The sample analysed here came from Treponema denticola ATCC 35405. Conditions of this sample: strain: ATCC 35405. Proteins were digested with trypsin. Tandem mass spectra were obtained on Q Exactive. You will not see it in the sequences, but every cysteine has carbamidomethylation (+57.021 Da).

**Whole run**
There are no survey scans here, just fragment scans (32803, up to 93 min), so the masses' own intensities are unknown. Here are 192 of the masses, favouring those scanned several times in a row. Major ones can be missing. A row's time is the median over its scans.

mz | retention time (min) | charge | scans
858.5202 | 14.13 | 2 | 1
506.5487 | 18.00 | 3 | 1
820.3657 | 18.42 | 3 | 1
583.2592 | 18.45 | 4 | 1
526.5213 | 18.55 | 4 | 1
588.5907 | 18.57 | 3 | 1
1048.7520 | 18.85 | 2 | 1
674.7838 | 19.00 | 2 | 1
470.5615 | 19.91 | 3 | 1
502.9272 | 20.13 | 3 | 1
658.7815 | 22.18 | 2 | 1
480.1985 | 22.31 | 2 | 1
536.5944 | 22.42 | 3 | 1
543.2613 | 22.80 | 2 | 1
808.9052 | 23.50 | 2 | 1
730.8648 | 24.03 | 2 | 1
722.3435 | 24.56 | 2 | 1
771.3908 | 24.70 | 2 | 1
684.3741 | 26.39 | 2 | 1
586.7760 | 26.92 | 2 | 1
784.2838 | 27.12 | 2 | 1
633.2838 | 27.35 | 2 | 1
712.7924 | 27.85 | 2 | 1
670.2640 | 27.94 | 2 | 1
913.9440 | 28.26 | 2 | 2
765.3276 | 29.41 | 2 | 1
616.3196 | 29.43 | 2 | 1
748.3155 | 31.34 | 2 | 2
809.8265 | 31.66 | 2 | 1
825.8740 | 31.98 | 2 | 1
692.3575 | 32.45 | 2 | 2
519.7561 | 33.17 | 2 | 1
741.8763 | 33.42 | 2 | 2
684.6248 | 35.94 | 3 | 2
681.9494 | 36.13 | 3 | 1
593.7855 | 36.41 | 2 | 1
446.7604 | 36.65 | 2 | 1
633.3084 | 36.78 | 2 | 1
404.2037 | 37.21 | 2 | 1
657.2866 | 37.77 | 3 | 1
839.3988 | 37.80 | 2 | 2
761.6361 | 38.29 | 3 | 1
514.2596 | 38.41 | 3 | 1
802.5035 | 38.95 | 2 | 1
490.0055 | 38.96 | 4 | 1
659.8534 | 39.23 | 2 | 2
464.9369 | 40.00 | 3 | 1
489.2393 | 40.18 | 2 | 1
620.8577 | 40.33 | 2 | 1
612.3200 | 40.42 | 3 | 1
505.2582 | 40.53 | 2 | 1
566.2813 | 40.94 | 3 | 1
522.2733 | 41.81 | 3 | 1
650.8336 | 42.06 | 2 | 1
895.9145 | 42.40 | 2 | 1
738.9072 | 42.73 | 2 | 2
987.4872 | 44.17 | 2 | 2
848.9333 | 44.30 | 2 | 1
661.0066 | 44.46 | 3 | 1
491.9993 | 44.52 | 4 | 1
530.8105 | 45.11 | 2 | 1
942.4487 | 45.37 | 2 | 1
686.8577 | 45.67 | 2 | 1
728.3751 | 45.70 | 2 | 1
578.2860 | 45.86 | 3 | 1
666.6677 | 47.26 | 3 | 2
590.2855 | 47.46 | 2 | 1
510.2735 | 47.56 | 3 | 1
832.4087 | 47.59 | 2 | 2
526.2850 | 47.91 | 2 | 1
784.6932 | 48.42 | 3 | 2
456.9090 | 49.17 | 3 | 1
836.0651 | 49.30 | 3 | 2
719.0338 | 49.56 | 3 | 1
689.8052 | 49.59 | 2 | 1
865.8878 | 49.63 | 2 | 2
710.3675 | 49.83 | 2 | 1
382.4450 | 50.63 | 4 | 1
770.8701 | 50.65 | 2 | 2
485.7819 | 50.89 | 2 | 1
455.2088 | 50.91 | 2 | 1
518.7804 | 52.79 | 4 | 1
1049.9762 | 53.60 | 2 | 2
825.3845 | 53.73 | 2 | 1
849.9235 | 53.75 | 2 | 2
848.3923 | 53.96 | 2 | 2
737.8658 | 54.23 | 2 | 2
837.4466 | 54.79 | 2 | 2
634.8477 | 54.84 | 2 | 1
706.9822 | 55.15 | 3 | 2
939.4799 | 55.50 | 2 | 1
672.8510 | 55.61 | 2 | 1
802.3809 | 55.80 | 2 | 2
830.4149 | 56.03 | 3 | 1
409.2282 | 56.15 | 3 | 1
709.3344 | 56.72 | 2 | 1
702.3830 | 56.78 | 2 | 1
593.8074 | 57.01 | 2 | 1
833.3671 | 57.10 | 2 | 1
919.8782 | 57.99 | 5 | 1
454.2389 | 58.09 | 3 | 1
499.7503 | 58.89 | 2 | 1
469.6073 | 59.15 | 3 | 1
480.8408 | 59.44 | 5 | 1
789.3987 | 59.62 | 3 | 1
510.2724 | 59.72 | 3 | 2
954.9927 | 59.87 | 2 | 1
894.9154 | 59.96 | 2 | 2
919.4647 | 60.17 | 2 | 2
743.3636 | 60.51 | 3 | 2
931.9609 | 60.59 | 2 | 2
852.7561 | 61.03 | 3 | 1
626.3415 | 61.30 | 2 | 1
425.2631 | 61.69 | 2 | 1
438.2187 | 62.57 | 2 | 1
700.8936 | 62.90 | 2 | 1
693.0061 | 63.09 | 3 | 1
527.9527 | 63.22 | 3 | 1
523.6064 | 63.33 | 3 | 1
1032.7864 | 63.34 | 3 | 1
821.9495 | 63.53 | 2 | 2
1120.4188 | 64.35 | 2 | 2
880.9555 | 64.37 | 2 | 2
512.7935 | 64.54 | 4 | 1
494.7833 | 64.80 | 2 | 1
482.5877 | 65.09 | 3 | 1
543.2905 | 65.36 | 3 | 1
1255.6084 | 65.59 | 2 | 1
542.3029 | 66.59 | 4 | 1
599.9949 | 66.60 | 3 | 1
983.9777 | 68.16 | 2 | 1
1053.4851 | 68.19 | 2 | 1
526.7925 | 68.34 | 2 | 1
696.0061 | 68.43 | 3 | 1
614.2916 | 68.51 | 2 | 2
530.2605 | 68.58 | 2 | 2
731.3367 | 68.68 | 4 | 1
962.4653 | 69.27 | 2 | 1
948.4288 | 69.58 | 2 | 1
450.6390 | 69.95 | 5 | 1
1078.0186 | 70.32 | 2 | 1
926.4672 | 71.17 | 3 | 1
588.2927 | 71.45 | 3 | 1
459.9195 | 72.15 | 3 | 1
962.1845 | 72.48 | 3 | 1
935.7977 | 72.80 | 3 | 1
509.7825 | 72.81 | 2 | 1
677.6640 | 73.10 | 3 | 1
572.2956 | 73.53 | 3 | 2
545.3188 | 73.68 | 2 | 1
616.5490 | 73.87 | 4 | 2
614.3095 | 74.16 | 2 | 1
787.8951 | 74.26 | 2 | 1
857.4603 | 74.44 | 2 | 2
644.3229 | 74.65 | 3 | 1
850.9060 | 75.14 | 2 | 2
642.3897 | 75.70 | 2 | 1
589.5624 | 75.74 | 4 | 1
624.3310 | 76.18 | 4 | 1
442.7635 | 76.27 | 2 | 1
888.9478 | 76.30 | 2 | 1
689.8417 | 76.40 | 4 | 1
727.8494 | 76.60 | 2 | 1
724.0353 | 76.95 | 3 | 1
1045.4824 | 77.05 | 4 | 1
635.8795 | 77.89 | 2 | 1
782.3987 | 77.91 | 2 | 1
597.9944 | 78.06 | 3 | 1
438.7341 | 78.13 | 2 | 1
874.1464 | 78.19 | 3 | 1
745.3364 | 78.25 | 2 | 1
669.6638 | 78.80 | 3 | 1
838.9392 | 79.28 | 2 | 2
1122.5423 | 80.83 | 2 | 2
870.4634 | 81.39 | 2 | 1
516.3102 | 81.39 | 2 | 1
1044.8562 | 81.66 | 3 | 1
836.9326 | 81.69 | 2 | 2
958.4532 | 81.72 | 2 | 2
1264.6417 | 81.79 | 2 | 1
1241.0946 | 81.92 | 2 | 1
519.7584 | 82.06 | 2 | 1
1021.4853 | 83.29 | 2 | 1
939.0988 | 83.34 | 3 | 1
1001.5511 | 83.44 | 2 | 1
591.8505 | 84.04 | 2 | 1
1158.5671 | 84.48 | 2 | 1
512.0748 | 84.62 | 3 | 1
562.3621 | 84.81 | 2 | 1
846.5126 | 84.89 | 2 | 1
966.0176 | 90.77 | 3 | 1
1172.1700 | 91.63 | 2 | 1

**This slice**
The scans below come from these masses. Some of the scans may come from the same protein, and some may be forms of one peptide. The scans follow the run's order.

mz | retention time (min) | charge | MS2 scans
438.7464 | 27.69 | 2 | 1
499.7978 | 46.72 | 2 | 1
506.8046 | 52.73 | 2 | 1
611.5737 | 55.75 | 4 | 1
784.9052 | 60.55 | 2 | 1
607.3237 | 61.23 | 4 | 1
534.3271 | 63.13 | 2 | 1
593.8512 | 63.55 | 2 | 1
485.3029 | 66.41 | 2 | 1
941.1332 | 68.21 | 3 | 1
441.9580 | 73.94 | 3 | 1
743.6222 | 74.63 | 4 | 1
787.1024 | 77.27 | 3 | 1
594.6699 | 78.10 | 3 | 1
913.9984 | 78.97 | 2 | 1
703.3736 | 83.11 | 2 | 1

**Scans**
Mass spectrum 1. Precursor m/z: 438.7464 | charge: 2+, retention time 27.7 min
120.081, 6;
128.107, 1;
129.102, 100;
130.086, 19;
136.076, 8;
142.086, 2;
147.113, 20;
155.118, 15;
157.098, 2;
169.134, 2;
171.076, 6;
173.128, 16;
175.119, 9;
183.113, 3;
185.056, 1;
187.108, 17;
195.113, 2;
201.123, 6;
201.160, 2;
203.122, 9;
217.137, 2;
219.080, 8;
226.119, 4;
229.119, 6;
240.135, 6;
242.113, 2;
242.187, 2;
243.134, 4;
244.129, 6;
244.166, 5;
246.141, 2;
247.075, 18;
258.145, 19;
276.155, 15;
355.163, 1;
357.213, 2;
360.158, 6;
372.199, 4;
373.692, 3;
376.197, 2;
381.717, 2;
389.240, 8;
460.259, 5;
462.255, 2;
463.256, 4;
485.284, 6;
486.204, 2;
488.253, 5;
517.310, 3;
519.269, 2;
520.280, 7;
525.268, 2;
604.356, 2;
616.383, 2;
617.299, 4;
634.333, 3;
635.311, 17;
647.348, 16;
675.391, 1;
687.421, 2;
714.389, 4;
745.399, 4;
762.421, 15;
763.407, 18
Ions assigned:
  147.113 y1 +K
  276.155 y2 +E
  389.240 y3 +I
  520.280 y4 +M
  635.311 y5 +D
  763.407 y6 +K
  242.187 b2 +IK
  357.213 b3 +D
  488.253 b4 +M
  129.102 y1-18
  130.086 y1-17
  258.145 y2-18
  617.299 y5-18
  745.399 y6-18
  373.692 y6-17^2+
  460.259 a4
  360.158 internal DMI
Proposed peptides:
- IKDMIEK, 0.99

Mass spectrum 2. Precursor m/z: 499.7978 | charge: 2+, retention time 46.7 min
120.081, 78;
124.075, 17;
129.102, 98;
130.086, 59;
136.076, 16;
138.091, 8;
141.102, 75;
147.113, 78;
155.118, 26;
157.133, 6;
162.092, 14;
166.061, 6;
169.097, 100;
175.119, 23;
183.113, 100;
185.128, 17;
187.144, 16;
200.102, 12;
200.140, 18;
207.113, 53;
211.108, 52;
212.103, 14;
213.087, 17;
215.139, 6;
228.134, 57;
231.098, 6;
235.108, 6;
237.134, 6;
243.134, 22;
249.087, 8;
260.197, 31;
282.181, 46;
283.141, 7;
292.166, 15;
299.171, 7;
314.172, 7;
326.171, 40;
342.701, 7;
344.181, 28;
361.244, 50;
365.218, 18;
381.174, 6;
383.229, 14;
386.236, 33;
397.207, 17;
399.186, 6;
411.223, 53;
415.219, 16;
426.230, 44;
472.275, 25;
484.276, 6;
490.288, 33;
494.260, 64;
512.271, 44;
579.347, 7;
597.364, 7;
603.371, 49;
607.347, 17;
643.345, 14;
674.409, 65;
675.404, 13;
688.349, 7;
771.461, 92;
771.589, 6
Ions assigned:
  147.113 y1 +K
  260.197 y2 +I
  361.244 y3 +T
  490.288 y4 +E
  603.371 y5 +L
  674.409 y6 +A
  771.461 y7 +P
  386.236 y7^2+
  228.134 b2 +IN
  129.102 y1-18
  130.086 y1-17
  472.275 y4-18
  237.134 y4-17^2+
  211.108 b2-17
  200.140 a2
  282.181 internal PAL
  283.141 internal NPA
  314.172 internal ALE
  326.171 internal LET-18
  344.181 internal LET
  411.223 internal PALE
  415.219 internal ALET
  512.271 internal PALET
Proposed peptides:
- INPALETIK, 0.99

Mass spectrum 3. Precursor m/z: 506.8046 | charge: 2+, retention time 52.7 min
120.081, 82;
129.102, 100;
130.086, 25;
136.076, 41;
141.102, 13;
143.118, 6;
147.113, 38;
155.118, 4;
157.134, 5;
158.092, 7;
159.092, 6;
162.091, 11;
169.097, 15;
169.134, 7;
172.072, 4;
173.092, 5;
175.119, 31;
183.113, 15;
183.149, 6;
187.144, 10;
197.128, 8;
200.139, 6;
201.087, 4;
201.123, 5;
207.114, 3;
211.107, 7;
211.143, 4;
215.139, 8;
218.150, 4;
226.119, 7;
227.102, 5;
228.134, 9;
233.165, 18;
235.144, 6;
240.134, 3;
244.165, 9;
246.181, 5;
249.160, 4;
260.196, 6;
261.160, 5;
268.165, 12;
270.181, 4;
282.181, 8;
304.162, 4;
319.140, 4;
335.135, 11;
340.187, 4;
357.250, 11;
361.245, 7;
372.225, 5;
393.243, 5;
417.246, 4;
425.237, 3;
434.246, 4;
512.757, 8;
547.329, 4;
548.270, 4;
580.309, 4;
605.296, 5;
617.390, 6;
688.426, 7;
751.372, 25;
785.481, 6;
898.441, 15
Compared with scan 2, this peptide measures about 14.01 Da heavier. The peaks in common include that scan's b2, y1, y2 and y3. Shifted by that mass, divided by the ion's charge: that scan's y5 to 617.390, y6 to 688.426, y7 to 785.481, y7^2+ to 393.243.
Ions assigned:
  147.113 y1 +K
  260.196 y2 +I
  361.245 y3 +T
  617.390 y5 +LE[Methyl]
  688.426 y6 +A
  785.481 y7 +P
  393.243 y7^2+
  228.134 b2 +IN
  129.102 y1-18
  130.086 y1-17
  211.107 b2-17
  200.139 a2
Proposed peptides:
- INPALE[Methyl]TIK, 0.85

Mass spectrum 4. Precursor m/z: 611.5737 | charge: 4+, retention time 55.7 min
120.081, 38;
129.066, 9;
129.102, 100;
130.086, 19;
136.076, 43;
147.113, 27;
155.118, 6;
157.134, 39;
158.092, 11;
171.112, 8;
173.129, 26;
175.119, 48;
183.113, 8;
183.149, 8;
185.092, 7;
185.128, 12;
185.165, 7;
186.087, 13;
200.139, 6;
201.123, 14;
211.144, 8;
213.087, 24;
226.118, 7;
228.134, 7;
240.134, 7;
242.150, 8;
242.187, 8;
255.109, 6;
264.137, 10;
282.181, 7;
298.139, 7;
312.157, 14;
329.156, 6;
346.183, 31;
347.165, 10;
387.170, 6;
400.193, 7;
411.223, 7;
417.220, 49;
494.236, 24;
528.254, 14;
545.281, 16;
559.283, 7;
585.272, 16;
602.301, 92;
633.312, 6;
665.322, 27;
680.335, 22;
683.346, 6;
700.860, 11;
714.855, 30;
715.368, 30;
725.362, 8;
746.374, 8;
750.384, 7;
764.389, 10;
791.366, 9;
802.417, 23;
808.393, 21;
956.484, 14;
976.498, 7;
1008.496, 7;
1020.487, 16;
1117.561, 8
Ions assigned:
  175.119 y1 +R
  346.183 y3 +GN
  417.220 y4 +A
  545.281 y5 +Q
  602.301 y6 +G
  802.417 y8 +SI
  242.187 b2 +IK
  746.374 b6
  1117.561 b9 +KEN
  559.283 b9^2+
  665.322 b11^2+ +PD
  714.855 b12^2+ +V
  764.389 b13^2+ +V
  158.092 y1-17
  329.156 y3-17
  400.193 y4-17
  528.254 y5-17
  585.272 y6-17
  312.157 internal PDV
  411.223 internal PDVV
Proposed peptides:
- IKDM[Oxidation]IEKENPDVVLSIGQAGNR selected as M+1, 0.98

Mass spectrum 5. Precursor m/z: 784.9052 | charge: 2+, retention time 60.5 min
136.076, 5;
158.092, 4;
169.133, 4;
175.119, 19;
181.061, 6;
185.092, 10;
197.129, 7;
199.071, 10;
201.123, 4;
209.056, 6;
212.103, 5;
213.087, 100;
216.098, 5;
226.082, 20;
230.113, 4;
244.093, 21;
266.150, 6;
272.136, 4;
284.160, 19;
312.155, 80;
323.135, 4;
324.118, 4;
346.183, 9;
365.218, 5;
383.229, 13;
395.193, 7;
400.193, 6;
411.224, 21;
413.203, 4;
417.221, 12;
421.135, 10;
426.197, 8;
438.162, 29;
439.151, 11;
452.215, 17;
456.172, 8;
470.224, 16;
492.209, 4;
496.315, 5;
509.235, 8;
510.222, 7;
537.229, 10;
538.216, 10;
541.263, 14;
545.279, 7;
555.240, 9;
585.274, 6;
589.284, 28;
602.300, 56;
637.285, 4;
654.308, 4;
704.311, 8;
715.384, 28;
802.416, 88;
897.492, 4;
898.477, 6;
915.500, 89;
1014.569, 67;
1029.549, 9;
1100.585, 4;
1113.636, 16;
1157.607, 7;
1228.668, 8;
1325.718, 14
Ions assigned:
  175.119 y1 +R
  346.183 y3 +GN
  417.221 y4 +A
  545.279 y5 +Q
  602.300 y6 +G
  715.384 y7 +I
  802.416 y8 +S
  915.500 y9 +L
  1014.569 y10 +V
  1113.636 y11 +V
  1228.668 y12 +D
  1325.718 y13 +P
  244.093 b2 +EN
  456.172 b4 +PD
  555.240 b5 +V
  654.308 b6 +V
  158.092 y1-17
  272.136 y2-17
  400.193 y4-17
  585.274 y6-17
  897.492 y9-18
  898.477 y9-17
  226.082 b2-18
  323.135 b3-18
  324.118 b3-17
  438.162 b4-18
  537.229 b5-18
  538.216 b5-17
  637.285 b6-17
  216.098 a2
  185.092 internal PD-28
  201.123 internal LS
  212.103 internal NP
  213.087 internal PD
  312.155 internal PDV
  411.224 internal PDVV
  426.197 internal NPDV
Proposed peptides:
- ENPDVVLSIGQAGNR, 0.99

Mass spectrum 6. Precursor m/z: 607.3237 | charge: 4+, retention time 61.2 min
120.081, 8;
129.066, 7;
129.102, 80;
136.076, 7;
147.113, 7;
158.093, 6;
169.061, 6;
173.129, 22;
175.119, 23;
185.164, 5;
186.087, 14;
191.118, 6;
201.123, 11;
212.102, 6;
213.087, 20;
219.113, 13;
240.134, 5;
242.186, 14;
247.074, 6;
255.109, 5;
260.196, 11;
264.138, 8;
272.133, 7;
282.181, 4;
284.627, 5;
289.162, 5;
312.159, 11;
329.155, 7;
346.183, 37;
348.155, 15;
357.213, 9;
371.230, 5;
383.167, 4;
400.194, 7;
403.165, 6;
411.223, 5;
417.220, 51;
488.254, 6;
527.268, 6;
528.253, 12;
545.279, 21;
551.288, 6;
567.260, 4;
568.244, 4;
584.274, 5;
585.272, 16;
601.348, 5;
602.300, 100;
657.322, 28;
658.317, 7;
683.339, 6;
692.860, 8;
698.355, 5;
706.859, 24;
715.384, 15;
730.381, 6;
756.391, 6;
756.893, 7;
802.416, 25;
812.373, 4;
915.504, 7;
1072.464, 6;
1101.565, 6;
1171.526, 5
Against scan 5, this peptide measures about 857.47 Da heavier. Shared peaks include that scan's y1, y3, y4, y5, y6, y7, y8 and y9. Shifted by that mass: that scan's b2 to 1101.565 (b9 here).
Ions assigned:
  175.119 y1 +R
  289.162 y2 +N
  346.183 y3 +G
  417.220 y4 +A
  545.279 y5 +Q
  602.300 y6 +G
  715.384 y7 +I
  802.416 y8 +S
  915.504 y9 +L
  242.186 b2 +IK
  357.213 b3 +D
  488.254 b4 +M
  730.381 b6 +IE
  1101.565 b9 +KEN
  551.288 b9^2+
  657.322 b11^2+ +PD
  706.859 b12^2+ +V
  756.391 b13^2+ +V
  158.093 y1-17
  272.133 y2-17
  329.155 y3-17
  400.194 y4-17
  528.253 y5-17
  585.272 y6-17
  698.355 y7-17
  129.066 internal AG
  173.129 internal LS-28
  186.087 internal GQ
  201.123 internal LS
  212.102 internal NP
  213.087 internal PD
  247.074 internal DM
  371.230 internal IEK
  411.223 internal PDVV
  756.893 b13^2+ isotope
Proposed peptides:
- IKDMIEKENPDVVLSIGQAGNR, 0.98

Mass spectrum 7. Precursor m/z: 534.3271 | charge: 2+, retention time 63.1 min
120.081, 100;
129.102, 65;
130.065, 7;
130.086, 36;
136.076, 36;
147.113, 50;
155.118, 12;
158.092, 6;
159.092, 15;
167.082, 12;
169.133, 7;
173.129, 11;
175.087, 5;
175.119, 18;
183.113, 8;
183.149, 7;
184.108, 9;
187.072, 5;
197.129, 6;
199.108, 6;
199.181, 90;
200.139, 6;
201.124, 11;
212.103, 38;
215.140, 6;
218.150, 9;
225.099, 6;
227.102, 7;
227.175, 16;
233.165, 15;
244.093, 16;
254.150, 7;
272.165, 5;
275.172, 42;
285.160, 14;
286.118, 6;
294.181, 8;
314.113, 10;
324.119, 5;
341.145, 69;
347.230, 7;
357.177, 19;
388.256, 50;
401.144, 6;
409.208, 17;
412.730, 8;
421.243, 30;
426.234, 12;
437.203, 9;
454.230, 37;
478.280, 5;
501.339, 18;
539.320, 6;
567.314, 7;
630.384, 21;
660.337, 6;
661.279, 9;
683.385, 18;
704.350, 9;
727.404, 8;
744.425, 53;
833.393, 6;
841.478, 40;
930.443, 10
Ions assigned:
  147.113 y1 +K
  218.150 y2 +A
  275.172 y3 +G
  388.256 y4 +L
  501.339 y5 +I
  630.384 y6 +E
  744.425 y7 +N
  841.478 y8 +P
  421.243 y8^2+
  227.175 b2 +LL
  567.314 b5 +PNE
  129.102 y1-18
  130.086 y1-17
  200.139 y2-18
  201.124 y2-17
  727.404 y7-17
  412.730 y8-17^2+
  199.181 a2
  539.320 a5
  184.108 internal PN-28
  212.103 internal PN
  244.093 internal NE
  341.145 internal PNE
  357.177 internal NEI
  454.230 internal LPNE
Proposed peptides:
- LLPNEILGAK, 0.99

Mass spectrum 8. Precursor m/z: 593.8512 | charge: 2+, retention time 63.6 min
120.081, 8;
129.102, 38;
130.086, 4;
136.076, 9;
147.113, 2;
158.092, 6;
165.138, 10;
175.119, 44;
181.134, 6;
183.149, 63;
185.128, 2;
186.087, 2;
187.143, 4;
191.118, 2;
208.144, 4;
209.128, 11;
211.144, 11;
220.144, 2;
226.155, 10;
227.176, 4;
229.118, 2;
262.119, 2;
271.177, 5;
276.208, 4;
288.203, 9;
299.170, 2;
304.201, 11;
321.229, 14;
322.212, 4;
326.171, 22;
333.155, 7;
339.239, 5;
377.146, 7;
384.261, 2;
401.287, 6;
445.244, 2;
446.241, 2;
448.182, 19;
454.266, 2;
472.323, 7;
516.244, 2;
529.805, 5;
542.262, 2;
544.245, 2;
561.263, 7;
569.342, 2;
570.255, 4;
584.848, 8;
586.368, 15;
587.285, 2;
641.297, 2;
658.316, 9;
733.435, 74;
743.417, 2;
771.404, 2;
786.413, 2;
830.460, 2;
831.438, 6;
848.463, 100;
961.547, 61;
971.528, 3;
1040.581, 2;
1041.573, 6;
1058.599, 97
Ions assigned:
  175.119 y1 +R
  288.203 y2 +L
  401.287 y3 +I
  472.323 y4 +A
  586.368 y5 +N
  733.435 y6 +F
  848.463 y7 +D
  961.547 y8 +I
  1058.599 y9 +P
  529.805 y9^2+
  226.155 b2 +KP
  339.239 b3 +I
  454.266 b4 +D
  786.413 b7 +FNA
  158.092 y1-17
  271.177 y2-17
  384.261 y3-17
  569.342 y5-17
  830.460 y7-18
  831.438 y7-17
  1040.581 y9-18
  1041.573 y9-17
  208.144 b2-18
  209.128 b2-17
  321.229 b3-18
  322.212 b3-17
  584.848 precursor-18^2+
  183.149 internal PI-28
  185.128 internal AI
  186.087 internal NA
  211.144 internal PI
  227.176 internal IL
  229.118 internal ID
  262.119 internal FN
  299.170 internal NAI
  326.171 internal PID
  333.155 internal FNA
  377.146 internal DFN
  446.241 internal FNAI
  448.182 internal DFNA
  587.285 internal PIDFN
  658.316 internal PIDFNA
  120.081 immonium F
Proposed peptides:
- KPIDFNAILR, 0.99

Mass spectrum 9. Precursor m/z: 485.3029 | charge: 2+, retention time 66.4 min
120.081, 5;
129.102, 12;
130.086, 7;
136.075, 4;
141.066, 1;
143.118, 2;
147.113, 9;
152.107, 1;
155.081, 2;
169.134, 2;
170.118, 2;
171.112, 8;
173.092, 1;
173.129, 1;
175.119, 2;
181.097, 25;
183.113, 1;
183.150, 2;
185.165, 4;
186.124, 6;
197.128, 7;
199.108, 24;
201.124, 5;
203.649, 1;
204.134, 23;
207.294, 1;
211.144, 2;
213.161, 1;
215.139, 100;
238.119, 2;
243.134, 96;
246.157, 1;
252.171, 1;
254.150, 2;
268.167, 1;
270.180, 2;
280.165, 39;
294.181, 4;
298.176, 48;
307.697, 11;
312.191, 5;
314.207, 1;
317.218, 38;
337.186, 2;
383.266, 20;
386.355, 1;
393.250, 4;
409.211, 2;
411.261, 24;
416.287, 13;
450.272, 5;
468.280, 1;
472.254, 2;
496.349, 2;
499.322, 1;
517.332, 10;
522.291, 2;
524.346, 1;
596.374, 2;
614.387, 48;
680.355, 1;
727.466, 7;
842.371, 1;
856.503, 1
Ions assigned:
  147.113 y1 +K
  204.134 y2 +G
  317.218 y3 +I
  416.287 y4 +V
  517.332 y5 +T
  614.387 y6 +P
  307.697 y6^2+
  727.466 y7 +I
  243.134 b2 +LE
  129.102 y1-18
  130.086 y1-17
  186.124 y2-18
  499.322 y5-18
  596.374 y6-18
  215.139 a2
  143.118 internal IG-28
  171.112 internal IG
  173.129 internal TV-28
  181.097 internal PT-18
  183.113 internal TV-18
  183.150 internal IP-28
  185.165 internal VI-28
  199.108 internal PT
  201.124 internal TV
  211.144 internal IP
  213.161 internal VI
  270.180 internal VIG
  280.165 internal PTV-18
  294.181 internal IPT-18
  298.176 internal PTV
  312.191 internal IPT
  314.207 internal TVI
  411.261 internal IPTV
  468.280 internal PTVIG
Proposed peptides:
- LEIPTVIGK, 0.99

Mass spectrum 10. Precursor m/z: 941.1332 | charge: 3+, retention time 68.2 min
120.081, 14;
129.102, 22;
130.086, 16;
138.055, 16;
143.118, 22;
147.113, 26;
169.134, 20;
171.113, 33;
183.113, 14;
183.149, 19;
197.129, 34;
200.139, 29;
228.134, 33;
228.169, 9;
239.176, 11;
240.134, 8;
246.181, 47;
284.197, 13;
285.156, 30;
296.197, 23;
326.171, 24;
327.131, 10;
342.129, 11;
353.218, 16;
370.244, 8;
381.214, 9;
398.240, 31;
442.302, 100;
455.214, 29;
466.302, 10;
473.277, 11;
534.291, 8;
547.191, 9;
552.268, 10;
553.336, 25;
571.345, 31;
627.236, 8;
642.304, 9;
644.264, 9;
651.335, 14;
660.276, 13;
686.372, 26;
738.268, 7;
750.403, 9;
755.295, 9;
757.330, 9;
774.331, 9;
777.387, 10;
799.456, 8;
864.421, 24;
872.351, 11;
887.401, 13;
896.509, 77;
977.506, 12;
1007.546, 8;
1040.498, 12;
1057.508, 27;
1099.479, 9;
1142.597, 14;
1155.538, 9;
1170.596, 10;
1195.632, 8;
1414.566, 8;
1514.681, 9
Ions assigned:
  147.113 y1 +K
  246.181 y2 +V
  442.302 y4 +PV
  571.345 y5 +E
  686.372 y6 +D
  799.456 y7 +I
  896.509 y8 +P
  1195.632 y11 +GNQ
  1155.538 y20^2+
  171.113 b2 +IG
  284.197 b3 +I
  398.240 b4 +N
  1057.508 b9
  1170.596 b10 +I
  129.102 y1-18
  130.086 y1-17
  228.169 y2-18
  553.336 y5-18
  1007.546 y9-17
  381.214 b4-17
  143.118 a2
  370.244 a4
  1142.597 a10
  169.134 internal PV-28
  197.129 internal PV
  200.139 internal IN-28
  228.134 internal IN
  285.156 internal GIN
  296.197 internal PVV
  326.171 internal IPD
  327.131 internal PDN
  342.129 internal DEP
  455.214 internal PIDE
  547.191 internal DDCR
  552.268 internal PIDEP
  627.236 internal PDNEGN
  651.335 internal PIDEPV
Proposed peptides:
- IGINIDDCRIPDNEGNQPIDEPVVK selected as M+1, 0.99

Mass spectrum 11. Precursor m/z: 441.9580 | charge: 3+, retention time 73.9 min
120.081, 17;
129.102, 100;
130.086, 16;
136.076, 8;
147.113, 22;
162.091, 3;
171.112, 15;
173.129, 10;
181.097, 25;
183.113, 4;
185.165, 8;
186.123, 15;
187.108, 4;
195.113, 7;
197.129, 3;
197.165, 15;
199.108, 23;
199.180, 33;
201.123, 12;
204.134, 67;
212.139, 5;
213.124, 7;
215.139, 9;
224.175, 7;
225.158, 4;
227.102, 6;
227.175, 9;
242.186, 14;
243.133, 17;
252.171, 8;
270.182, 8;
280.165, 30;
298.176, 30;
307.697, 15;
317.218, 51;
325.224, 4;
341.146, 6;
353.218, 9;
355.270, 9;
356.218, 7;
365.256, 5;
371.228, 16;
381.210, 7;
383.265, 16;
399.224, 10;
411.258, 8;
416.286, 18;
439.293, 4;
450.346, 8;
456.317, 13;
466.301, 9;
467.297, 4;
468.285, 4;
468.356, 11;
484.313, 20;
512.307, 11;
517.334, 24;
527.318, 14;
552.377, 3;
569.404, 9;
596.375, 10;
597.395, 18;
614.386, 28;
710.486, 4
Compared with scan 9, this peptide measures about 354.26 Da heavier. Shared peaks include that scan's y1, y2, y3, y4, y5, y6 and y6^2+. Moved by the same mass: scan 9's b2 to 597.395 (b5 here).
Ions assigned:
  147.113 y1 +K
  204.134 y2 +G
  317.218 y3 +I
  416.286 y4 +V
  517.334 y5 +T
  614.386 y6 +P
  307.697 y6^2+
  227.175 b2 +II
  355.270 b3 +K
  468.356 b4 +L
  597.395 b5 +E
  710.486 b6 +I
  129.102 y1-18
  130.086 y1-17
  186.123 y2-18
  187.108 y2-17
  596.375 y6-18
  450.346 b4-18
  199.180 a2
  569.404 a5
  270.182 internal VIG
  280.165 internal PTV-18
  298.176 internal PTV
  353.218 internal KLE-18
  356.218 internal LEI
  371.228 internal KLE
  411.258 internal IPTV
  484.313 internal IKLE
Proposed peptides:
- IIKLEIPTVIGK, 0.99

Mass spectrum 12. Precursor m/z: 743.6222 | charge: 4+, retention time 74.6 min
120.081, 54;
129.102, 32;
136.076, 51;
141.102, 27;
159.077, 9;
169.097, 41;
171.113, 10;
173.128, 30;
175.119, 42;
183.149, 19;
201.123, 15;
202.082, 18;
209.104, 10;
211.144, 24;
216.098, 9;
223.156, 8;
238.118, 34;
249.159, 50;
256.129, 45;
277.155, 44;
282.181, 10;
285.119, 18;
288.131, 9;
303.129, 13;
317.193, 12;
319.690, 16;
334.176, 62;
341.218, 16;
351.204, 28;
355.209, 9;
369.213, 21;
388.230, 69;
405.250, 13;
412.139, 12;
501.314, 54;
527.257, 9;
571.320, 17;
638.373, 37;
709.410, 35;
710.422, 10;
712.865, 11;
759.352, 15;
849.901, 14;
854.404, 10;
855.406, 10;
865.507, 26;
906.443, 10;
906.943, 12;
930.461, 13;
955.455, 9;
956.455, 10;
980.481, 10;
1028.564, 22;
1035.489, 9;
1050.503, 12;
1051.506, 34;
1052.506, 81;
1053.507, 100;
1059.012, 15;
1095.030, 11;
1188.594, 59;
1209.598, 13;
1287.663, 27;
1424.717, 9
Ions assigned:
  175.119 y1 +R
  317.193 y3 +AA
  388.230 y4 +A
  501.314 y5 +I
  638.373 y6 +H
  319.690 y6^2+
  709.410 y7 +A
  355.209 y7^2+
  865.507 y9 +GV
  1028.564 y10 +Y
  1188.594 y11 +C
  1287.663 y12 +V
  1424.717 y13 +H
  712.865 y13^2+
  849.901 y15^2+ +CN
  906.443 y16^2+ +I
  1059.012 y19^2+ +GTF
  211.144 b2 +IP
  282.181 b3 +A
  369.213 b4 +S
  1050.503 y19-17^2+
  351.204 b4-18
  183.149 a2
  341.218 a4
  141.102 internal PA-28
  159.077 internal AS
  169.097 internal PA
  171.113 internal VA
  173.128 internal SI-28
  201.123 internal SI
  202.082 internal SN
  209.104 internal AH
  216.098 internal NT
  238.118 internal PAS-18
  256.129 internal PAS
  285.119 internal SNT-18
  303.129 internal SNT
  412.139 internal CNH
  120.081 immonium F
  136.076 immonium Y
  906.943 y16^2+ isotope
Proposed peptides:
- IPASISNTAGTFICNHVCYGVAHIAAAR, 0.99

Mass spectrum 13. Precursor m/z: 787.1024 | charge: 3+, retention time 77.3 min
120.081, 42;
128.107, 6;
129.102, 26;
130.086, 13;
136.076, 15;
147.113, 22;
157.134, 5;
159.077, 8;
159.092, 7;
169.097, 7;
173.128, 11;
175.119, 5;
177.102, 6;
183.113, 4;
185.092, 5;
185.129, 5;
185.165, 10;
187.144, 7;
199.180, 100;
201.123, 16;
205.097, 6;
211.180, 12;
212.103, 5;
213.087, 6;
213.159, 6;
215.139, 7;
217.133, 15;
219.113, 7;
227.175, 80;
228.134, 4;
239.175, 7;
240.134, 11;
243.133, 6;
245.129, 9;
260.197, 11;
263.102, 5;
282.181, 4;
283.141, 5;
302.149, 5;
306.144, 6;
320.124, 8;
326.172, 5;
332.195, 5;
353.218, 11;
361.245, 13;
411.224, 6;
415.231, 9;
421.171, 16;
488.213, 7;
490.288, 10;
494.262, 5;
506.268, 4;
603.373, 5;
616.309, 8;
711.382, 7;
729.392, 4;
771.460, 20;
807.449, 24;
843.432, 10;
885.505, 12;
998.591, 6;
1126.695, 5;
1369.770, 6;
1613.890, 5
Relative to scan 2, the neutral mass is about 1360.70 Da heavier. The peaks in common include that scan's y1, y2, y3, y4, y5 and y7.
Ions assigned:
  147.113 y1 +K
  260.197 y2 +I
  361.245 y3 +T
  490.288 y4 +E
  603.373 y5 +L
  771.460 y7 +PA
  885.505 y8 +N
  998.591 y9 +I
  1369.770 y13
  1613.890 y15 +PF
  807.449 y15^2+
  227.175 b2 +IL
  129.102 y1-18
  130.086 y1-17
  729.392 b14-17^2+
  199.180 a2
  157.134 internal AL-28
  159.077 internal TG
  169.097 internal PA
  173.128 internal VT-28
  177.102 internal GF-28
  183.113 internal VT-18
  185.092 internal DP-28
  185.129 internal AL
  185.165 internal LV-28
  187.144 internal TI-28
  201.123 internal VT
  205.097 internal GF
  212.103 internal NP
  213.087 internal DP
  213.159 internal LV
  215.139 internal TI
  217.133 internal PF-28
  228.134 internal IN
  243.133 internal LE
  245.129 internal PF
  263.102 internal FD
  282.181 internal PAL
  283.141 internal NPA
  302.149 internal PFG
  306.144 internal TGF
  320.124 internal GFD
  411.224 internal PALE
  421.171 internal TGFD
  488.213 internal PFGGE
  616.309 internal PFGGEK
  120.081 immonium F
Proposed peptides:
- ILVTGFDPFGGEKINPALETIK, 0.99

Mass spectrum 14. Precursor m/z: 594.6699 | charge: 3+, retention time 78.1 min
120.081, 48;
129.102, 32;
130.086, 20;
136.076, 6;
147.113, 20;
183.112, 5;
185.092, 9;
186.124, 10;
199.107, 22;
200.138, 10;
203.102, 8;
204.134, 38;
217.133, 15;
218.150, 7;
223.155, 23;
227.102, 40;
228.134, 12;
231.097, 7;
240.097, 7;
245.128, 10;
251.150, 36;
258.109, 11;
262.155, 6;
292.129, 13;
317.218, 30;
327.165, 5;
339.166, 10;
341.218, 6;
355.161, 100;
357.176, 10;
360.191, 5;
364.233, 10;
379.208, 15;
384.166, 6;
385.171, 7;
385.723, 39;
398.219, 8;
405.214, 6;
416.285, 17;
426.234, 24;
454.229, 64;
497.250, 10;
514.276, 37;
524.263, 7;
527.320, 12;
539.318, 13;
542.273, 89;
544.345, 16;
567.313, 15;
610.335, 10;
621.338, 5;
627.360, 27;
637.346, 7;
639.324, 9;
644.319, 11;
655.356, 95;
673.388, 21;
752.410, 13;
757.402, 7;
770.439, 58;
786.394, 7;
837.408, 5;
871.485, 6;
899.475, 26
Ions assigned:
  147.113 y1 +K
  204.134 y2 +G
  317.218 y3 +I
  416.285 y4 +V
  544.345 y5 +Q
  673.388 y6 +E
  770.439 y7 +P
  385.723 y7^2+
  292.129 b3 +SGF
  405.214 b4 +I
  542.273 b5 +H
  655.356 b6 +I
  752.410 b7 +P
  899.475 b8 +F
  129.102 y1-18
  130.086 y1-17
  186.124 y2-18
  527.320 y5-17
  524.263 b5-18
  637.346 b6-18
  514.276 a5
  627.360 a6
  871.485 a8
  199.107 internal PE-28
  200.138 internal QV-28
  217.133 internal PF-28
  223.155 internal IH-28
  227.102 internal PE
  228.134 internal QV
  240.097 internal EQ-18
  245.128 internal PF
  251.150 internal IH
  258.109 internal EQ
  339.166 internal EQV-18
  341.218 internal QVI
  355.161 internal PEQ
  357.176 internal EQV
  364.233 internal IHI
  398.219 internal FIH
  454.229 internal PEQV
  567.313 internal PEQVI
  120.081 immonium F
Proposed peptides:
- SGFIHIPFLPEQVIGK, 0.99

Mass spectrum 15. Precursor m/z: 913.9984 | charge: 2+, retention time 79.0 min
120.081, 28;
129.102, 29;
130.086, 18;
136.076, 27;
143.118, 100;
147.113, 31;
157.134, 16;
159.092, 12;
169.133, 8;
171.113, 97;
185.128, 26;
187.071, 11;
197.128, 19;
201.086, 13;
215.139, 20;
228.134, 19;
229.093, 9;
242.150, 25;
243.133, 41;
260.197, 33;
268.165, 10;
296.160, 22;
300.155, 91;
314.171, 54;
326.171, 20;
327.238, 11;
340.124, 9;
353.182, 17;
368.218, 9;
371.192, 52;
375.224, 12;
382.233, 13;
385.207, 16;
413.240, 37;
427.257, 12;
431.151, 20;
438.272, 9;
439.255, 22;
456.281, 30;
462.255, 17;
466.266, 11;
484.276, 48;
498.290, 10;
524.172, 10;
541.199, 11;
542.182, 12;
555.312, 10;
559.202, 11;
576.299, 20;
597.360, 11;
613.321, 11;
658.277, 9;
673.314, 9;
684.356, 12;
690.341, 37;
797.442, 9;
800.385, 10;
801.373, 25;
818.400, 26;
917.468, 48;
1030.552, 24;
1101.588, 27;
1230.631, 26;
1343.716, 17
Ions assigned:
  147.113 y1 +K
  260.197 y2 +I
  375.224 y3 +D
  462.255 y4 +S
  576.299 y5 +N
  690.341 y6 +N
  818.400 y7 +Q
  917.468 y8 +V
  1030.552 y9 +I
  1101.588 y10 +A
  1230.631 y11 +E
  1343.716 y12 +I
  171.113 b2 +GI
  300.155 b3 +E
  413.240 b4 +L
  484.276 b5 +A
  597.360 b6 +I
  797.442 b8 +EA
  129.102 y1-18
  130.086 y1-17
  673.314 y6-17
  800.385 y7-18
  801.373 y7-17
  466.266 b5-18
  143.118 a2
  456.281 a5
  157.134 internal LA-28
  185.128 internal LA
  201.086 internal EA
  215.139 internal IE-28
  228.134 internal VQ
  229.093 internal NN
  243.133 internal IE
  296.160 internal ELA-18
  314.171 internal ELA
  385.207 internal AIEA
  427.257 internal IELA
  431.151 internal NNSD
Proposed peptides:
- GIELAIEAIVQNNSDIK, 0.99

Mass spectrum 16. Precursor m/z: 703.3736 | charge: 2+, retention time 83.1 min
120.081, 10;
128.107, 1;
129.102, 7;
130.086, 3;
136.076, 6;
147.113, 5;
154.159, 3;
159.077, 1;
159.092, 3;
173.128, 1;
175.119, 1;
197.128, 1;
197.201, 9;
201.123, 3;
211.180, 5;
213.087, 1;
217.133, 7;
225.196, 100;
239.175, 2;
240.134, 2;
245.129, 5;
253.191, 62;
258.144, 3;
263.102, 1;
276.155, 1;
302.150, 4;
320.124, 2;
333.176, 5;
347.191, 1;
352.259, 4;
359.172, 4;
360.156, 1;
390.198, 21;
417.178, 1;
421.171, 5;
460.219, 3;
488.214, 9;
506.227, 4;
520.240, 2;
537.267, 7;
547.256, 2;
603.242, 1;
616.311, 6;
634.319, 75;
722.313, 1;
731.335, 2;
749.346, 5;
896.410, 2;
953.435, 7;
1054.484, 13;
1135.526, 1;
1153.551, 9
Ions assigned:
  147.113 y1 +K
  276.155 y2 +E
  333.176 y3 +G
  390.198 y4 +G
  537.267 y5 +F
  634.319 y6 +P
  749.346 y7 +D
  896.410 y8 +F
  953.435 y9 +G
  1054.484 y10 +T
  1153.551 y11 +V
  253.191 b2 +[Delta:H(2)C(2)]-IL
  352.259 b3 +V
  129.102 y1-18
  130.086 y1-17
  258.144 y2-18
  520.240 y5-17
  616.311 y6-18
  731.335 y7-18
  225.196 a2
  159.077 internal TG
  173.128 internal VT-28
  201.123 internal VT
  213.087 internal DP
  217.133 internal PF-28
  245.129 internal PF
  263.102 internal FD
  302.150 internal PFG
  320.124 internal GFD
  359.172 internal PFGG
  360.156 internal FDP
  417.178 internal GFDP
  421.171 internal TGFD
  488.214 internal PFGGE
  120.081 immonium F
Proposed peptides:
- [Delta:H(2)C(2)]-ILVTGFDPFGGEK, 0.85

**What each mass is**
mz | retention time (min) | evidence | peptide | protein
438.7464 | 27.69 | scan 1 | IKDMIEK | pcp
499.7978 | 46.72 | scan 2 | INPALETIK | pcp
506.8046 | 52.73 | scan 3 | INPALE[Methyl]TIK | pcp
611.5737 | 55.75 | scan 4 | IKDM[Oxidation]IEKENPDVVLSIGQAGNR selected as M+1 | pcp
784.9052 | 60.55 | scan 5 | ENPDVVLSIGQAGNR | pcp
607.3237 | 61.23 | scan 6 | IKDMIEKENPDVVLSIGQAGNR | pcp
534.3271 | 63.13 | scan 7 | LLPNEILGAK | pcp
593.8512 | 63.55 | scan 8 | KPIDFNAILR | DNA-binding response regulator (Q73PE4)
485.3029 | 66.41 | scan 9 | LEIPTVIGK | pcp
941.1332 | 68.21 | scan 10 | IGINIDDCRIPDNEGNQPIDEPVVK selected as M+1 | pcp
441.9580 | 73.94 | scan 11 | IIKLEIPTVIGK | pcp
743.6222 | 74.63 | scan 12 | IPASISNTAGTFICNHVCYGVAHIAAAR | pcp
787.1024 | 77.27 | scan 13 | ILVTGFDPFGGEKINPALETIK | pcp
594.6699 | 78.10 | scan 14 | SGFIHIPFLPEQVIGK | pcp
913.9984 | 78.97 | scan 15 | GIELAIEAIVQNNSDIK | pcp
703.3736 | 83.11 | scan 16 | [Delta:H(2)C(2)]-ILVTGFDPFGGEK | pcp

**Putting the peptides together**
- Scans 1, 2, 3, 4, 5, 6, 7, 9, 10, 11, 12, 13, 14, 15 and 16: 13 peptides of Pyrrolidone-carboxylate peptidase (pcp, Q73RB6). These scans cover residues 3-46, 51-72, 80-104, 128-155, 164-179 and 194-210 of its 217 residues.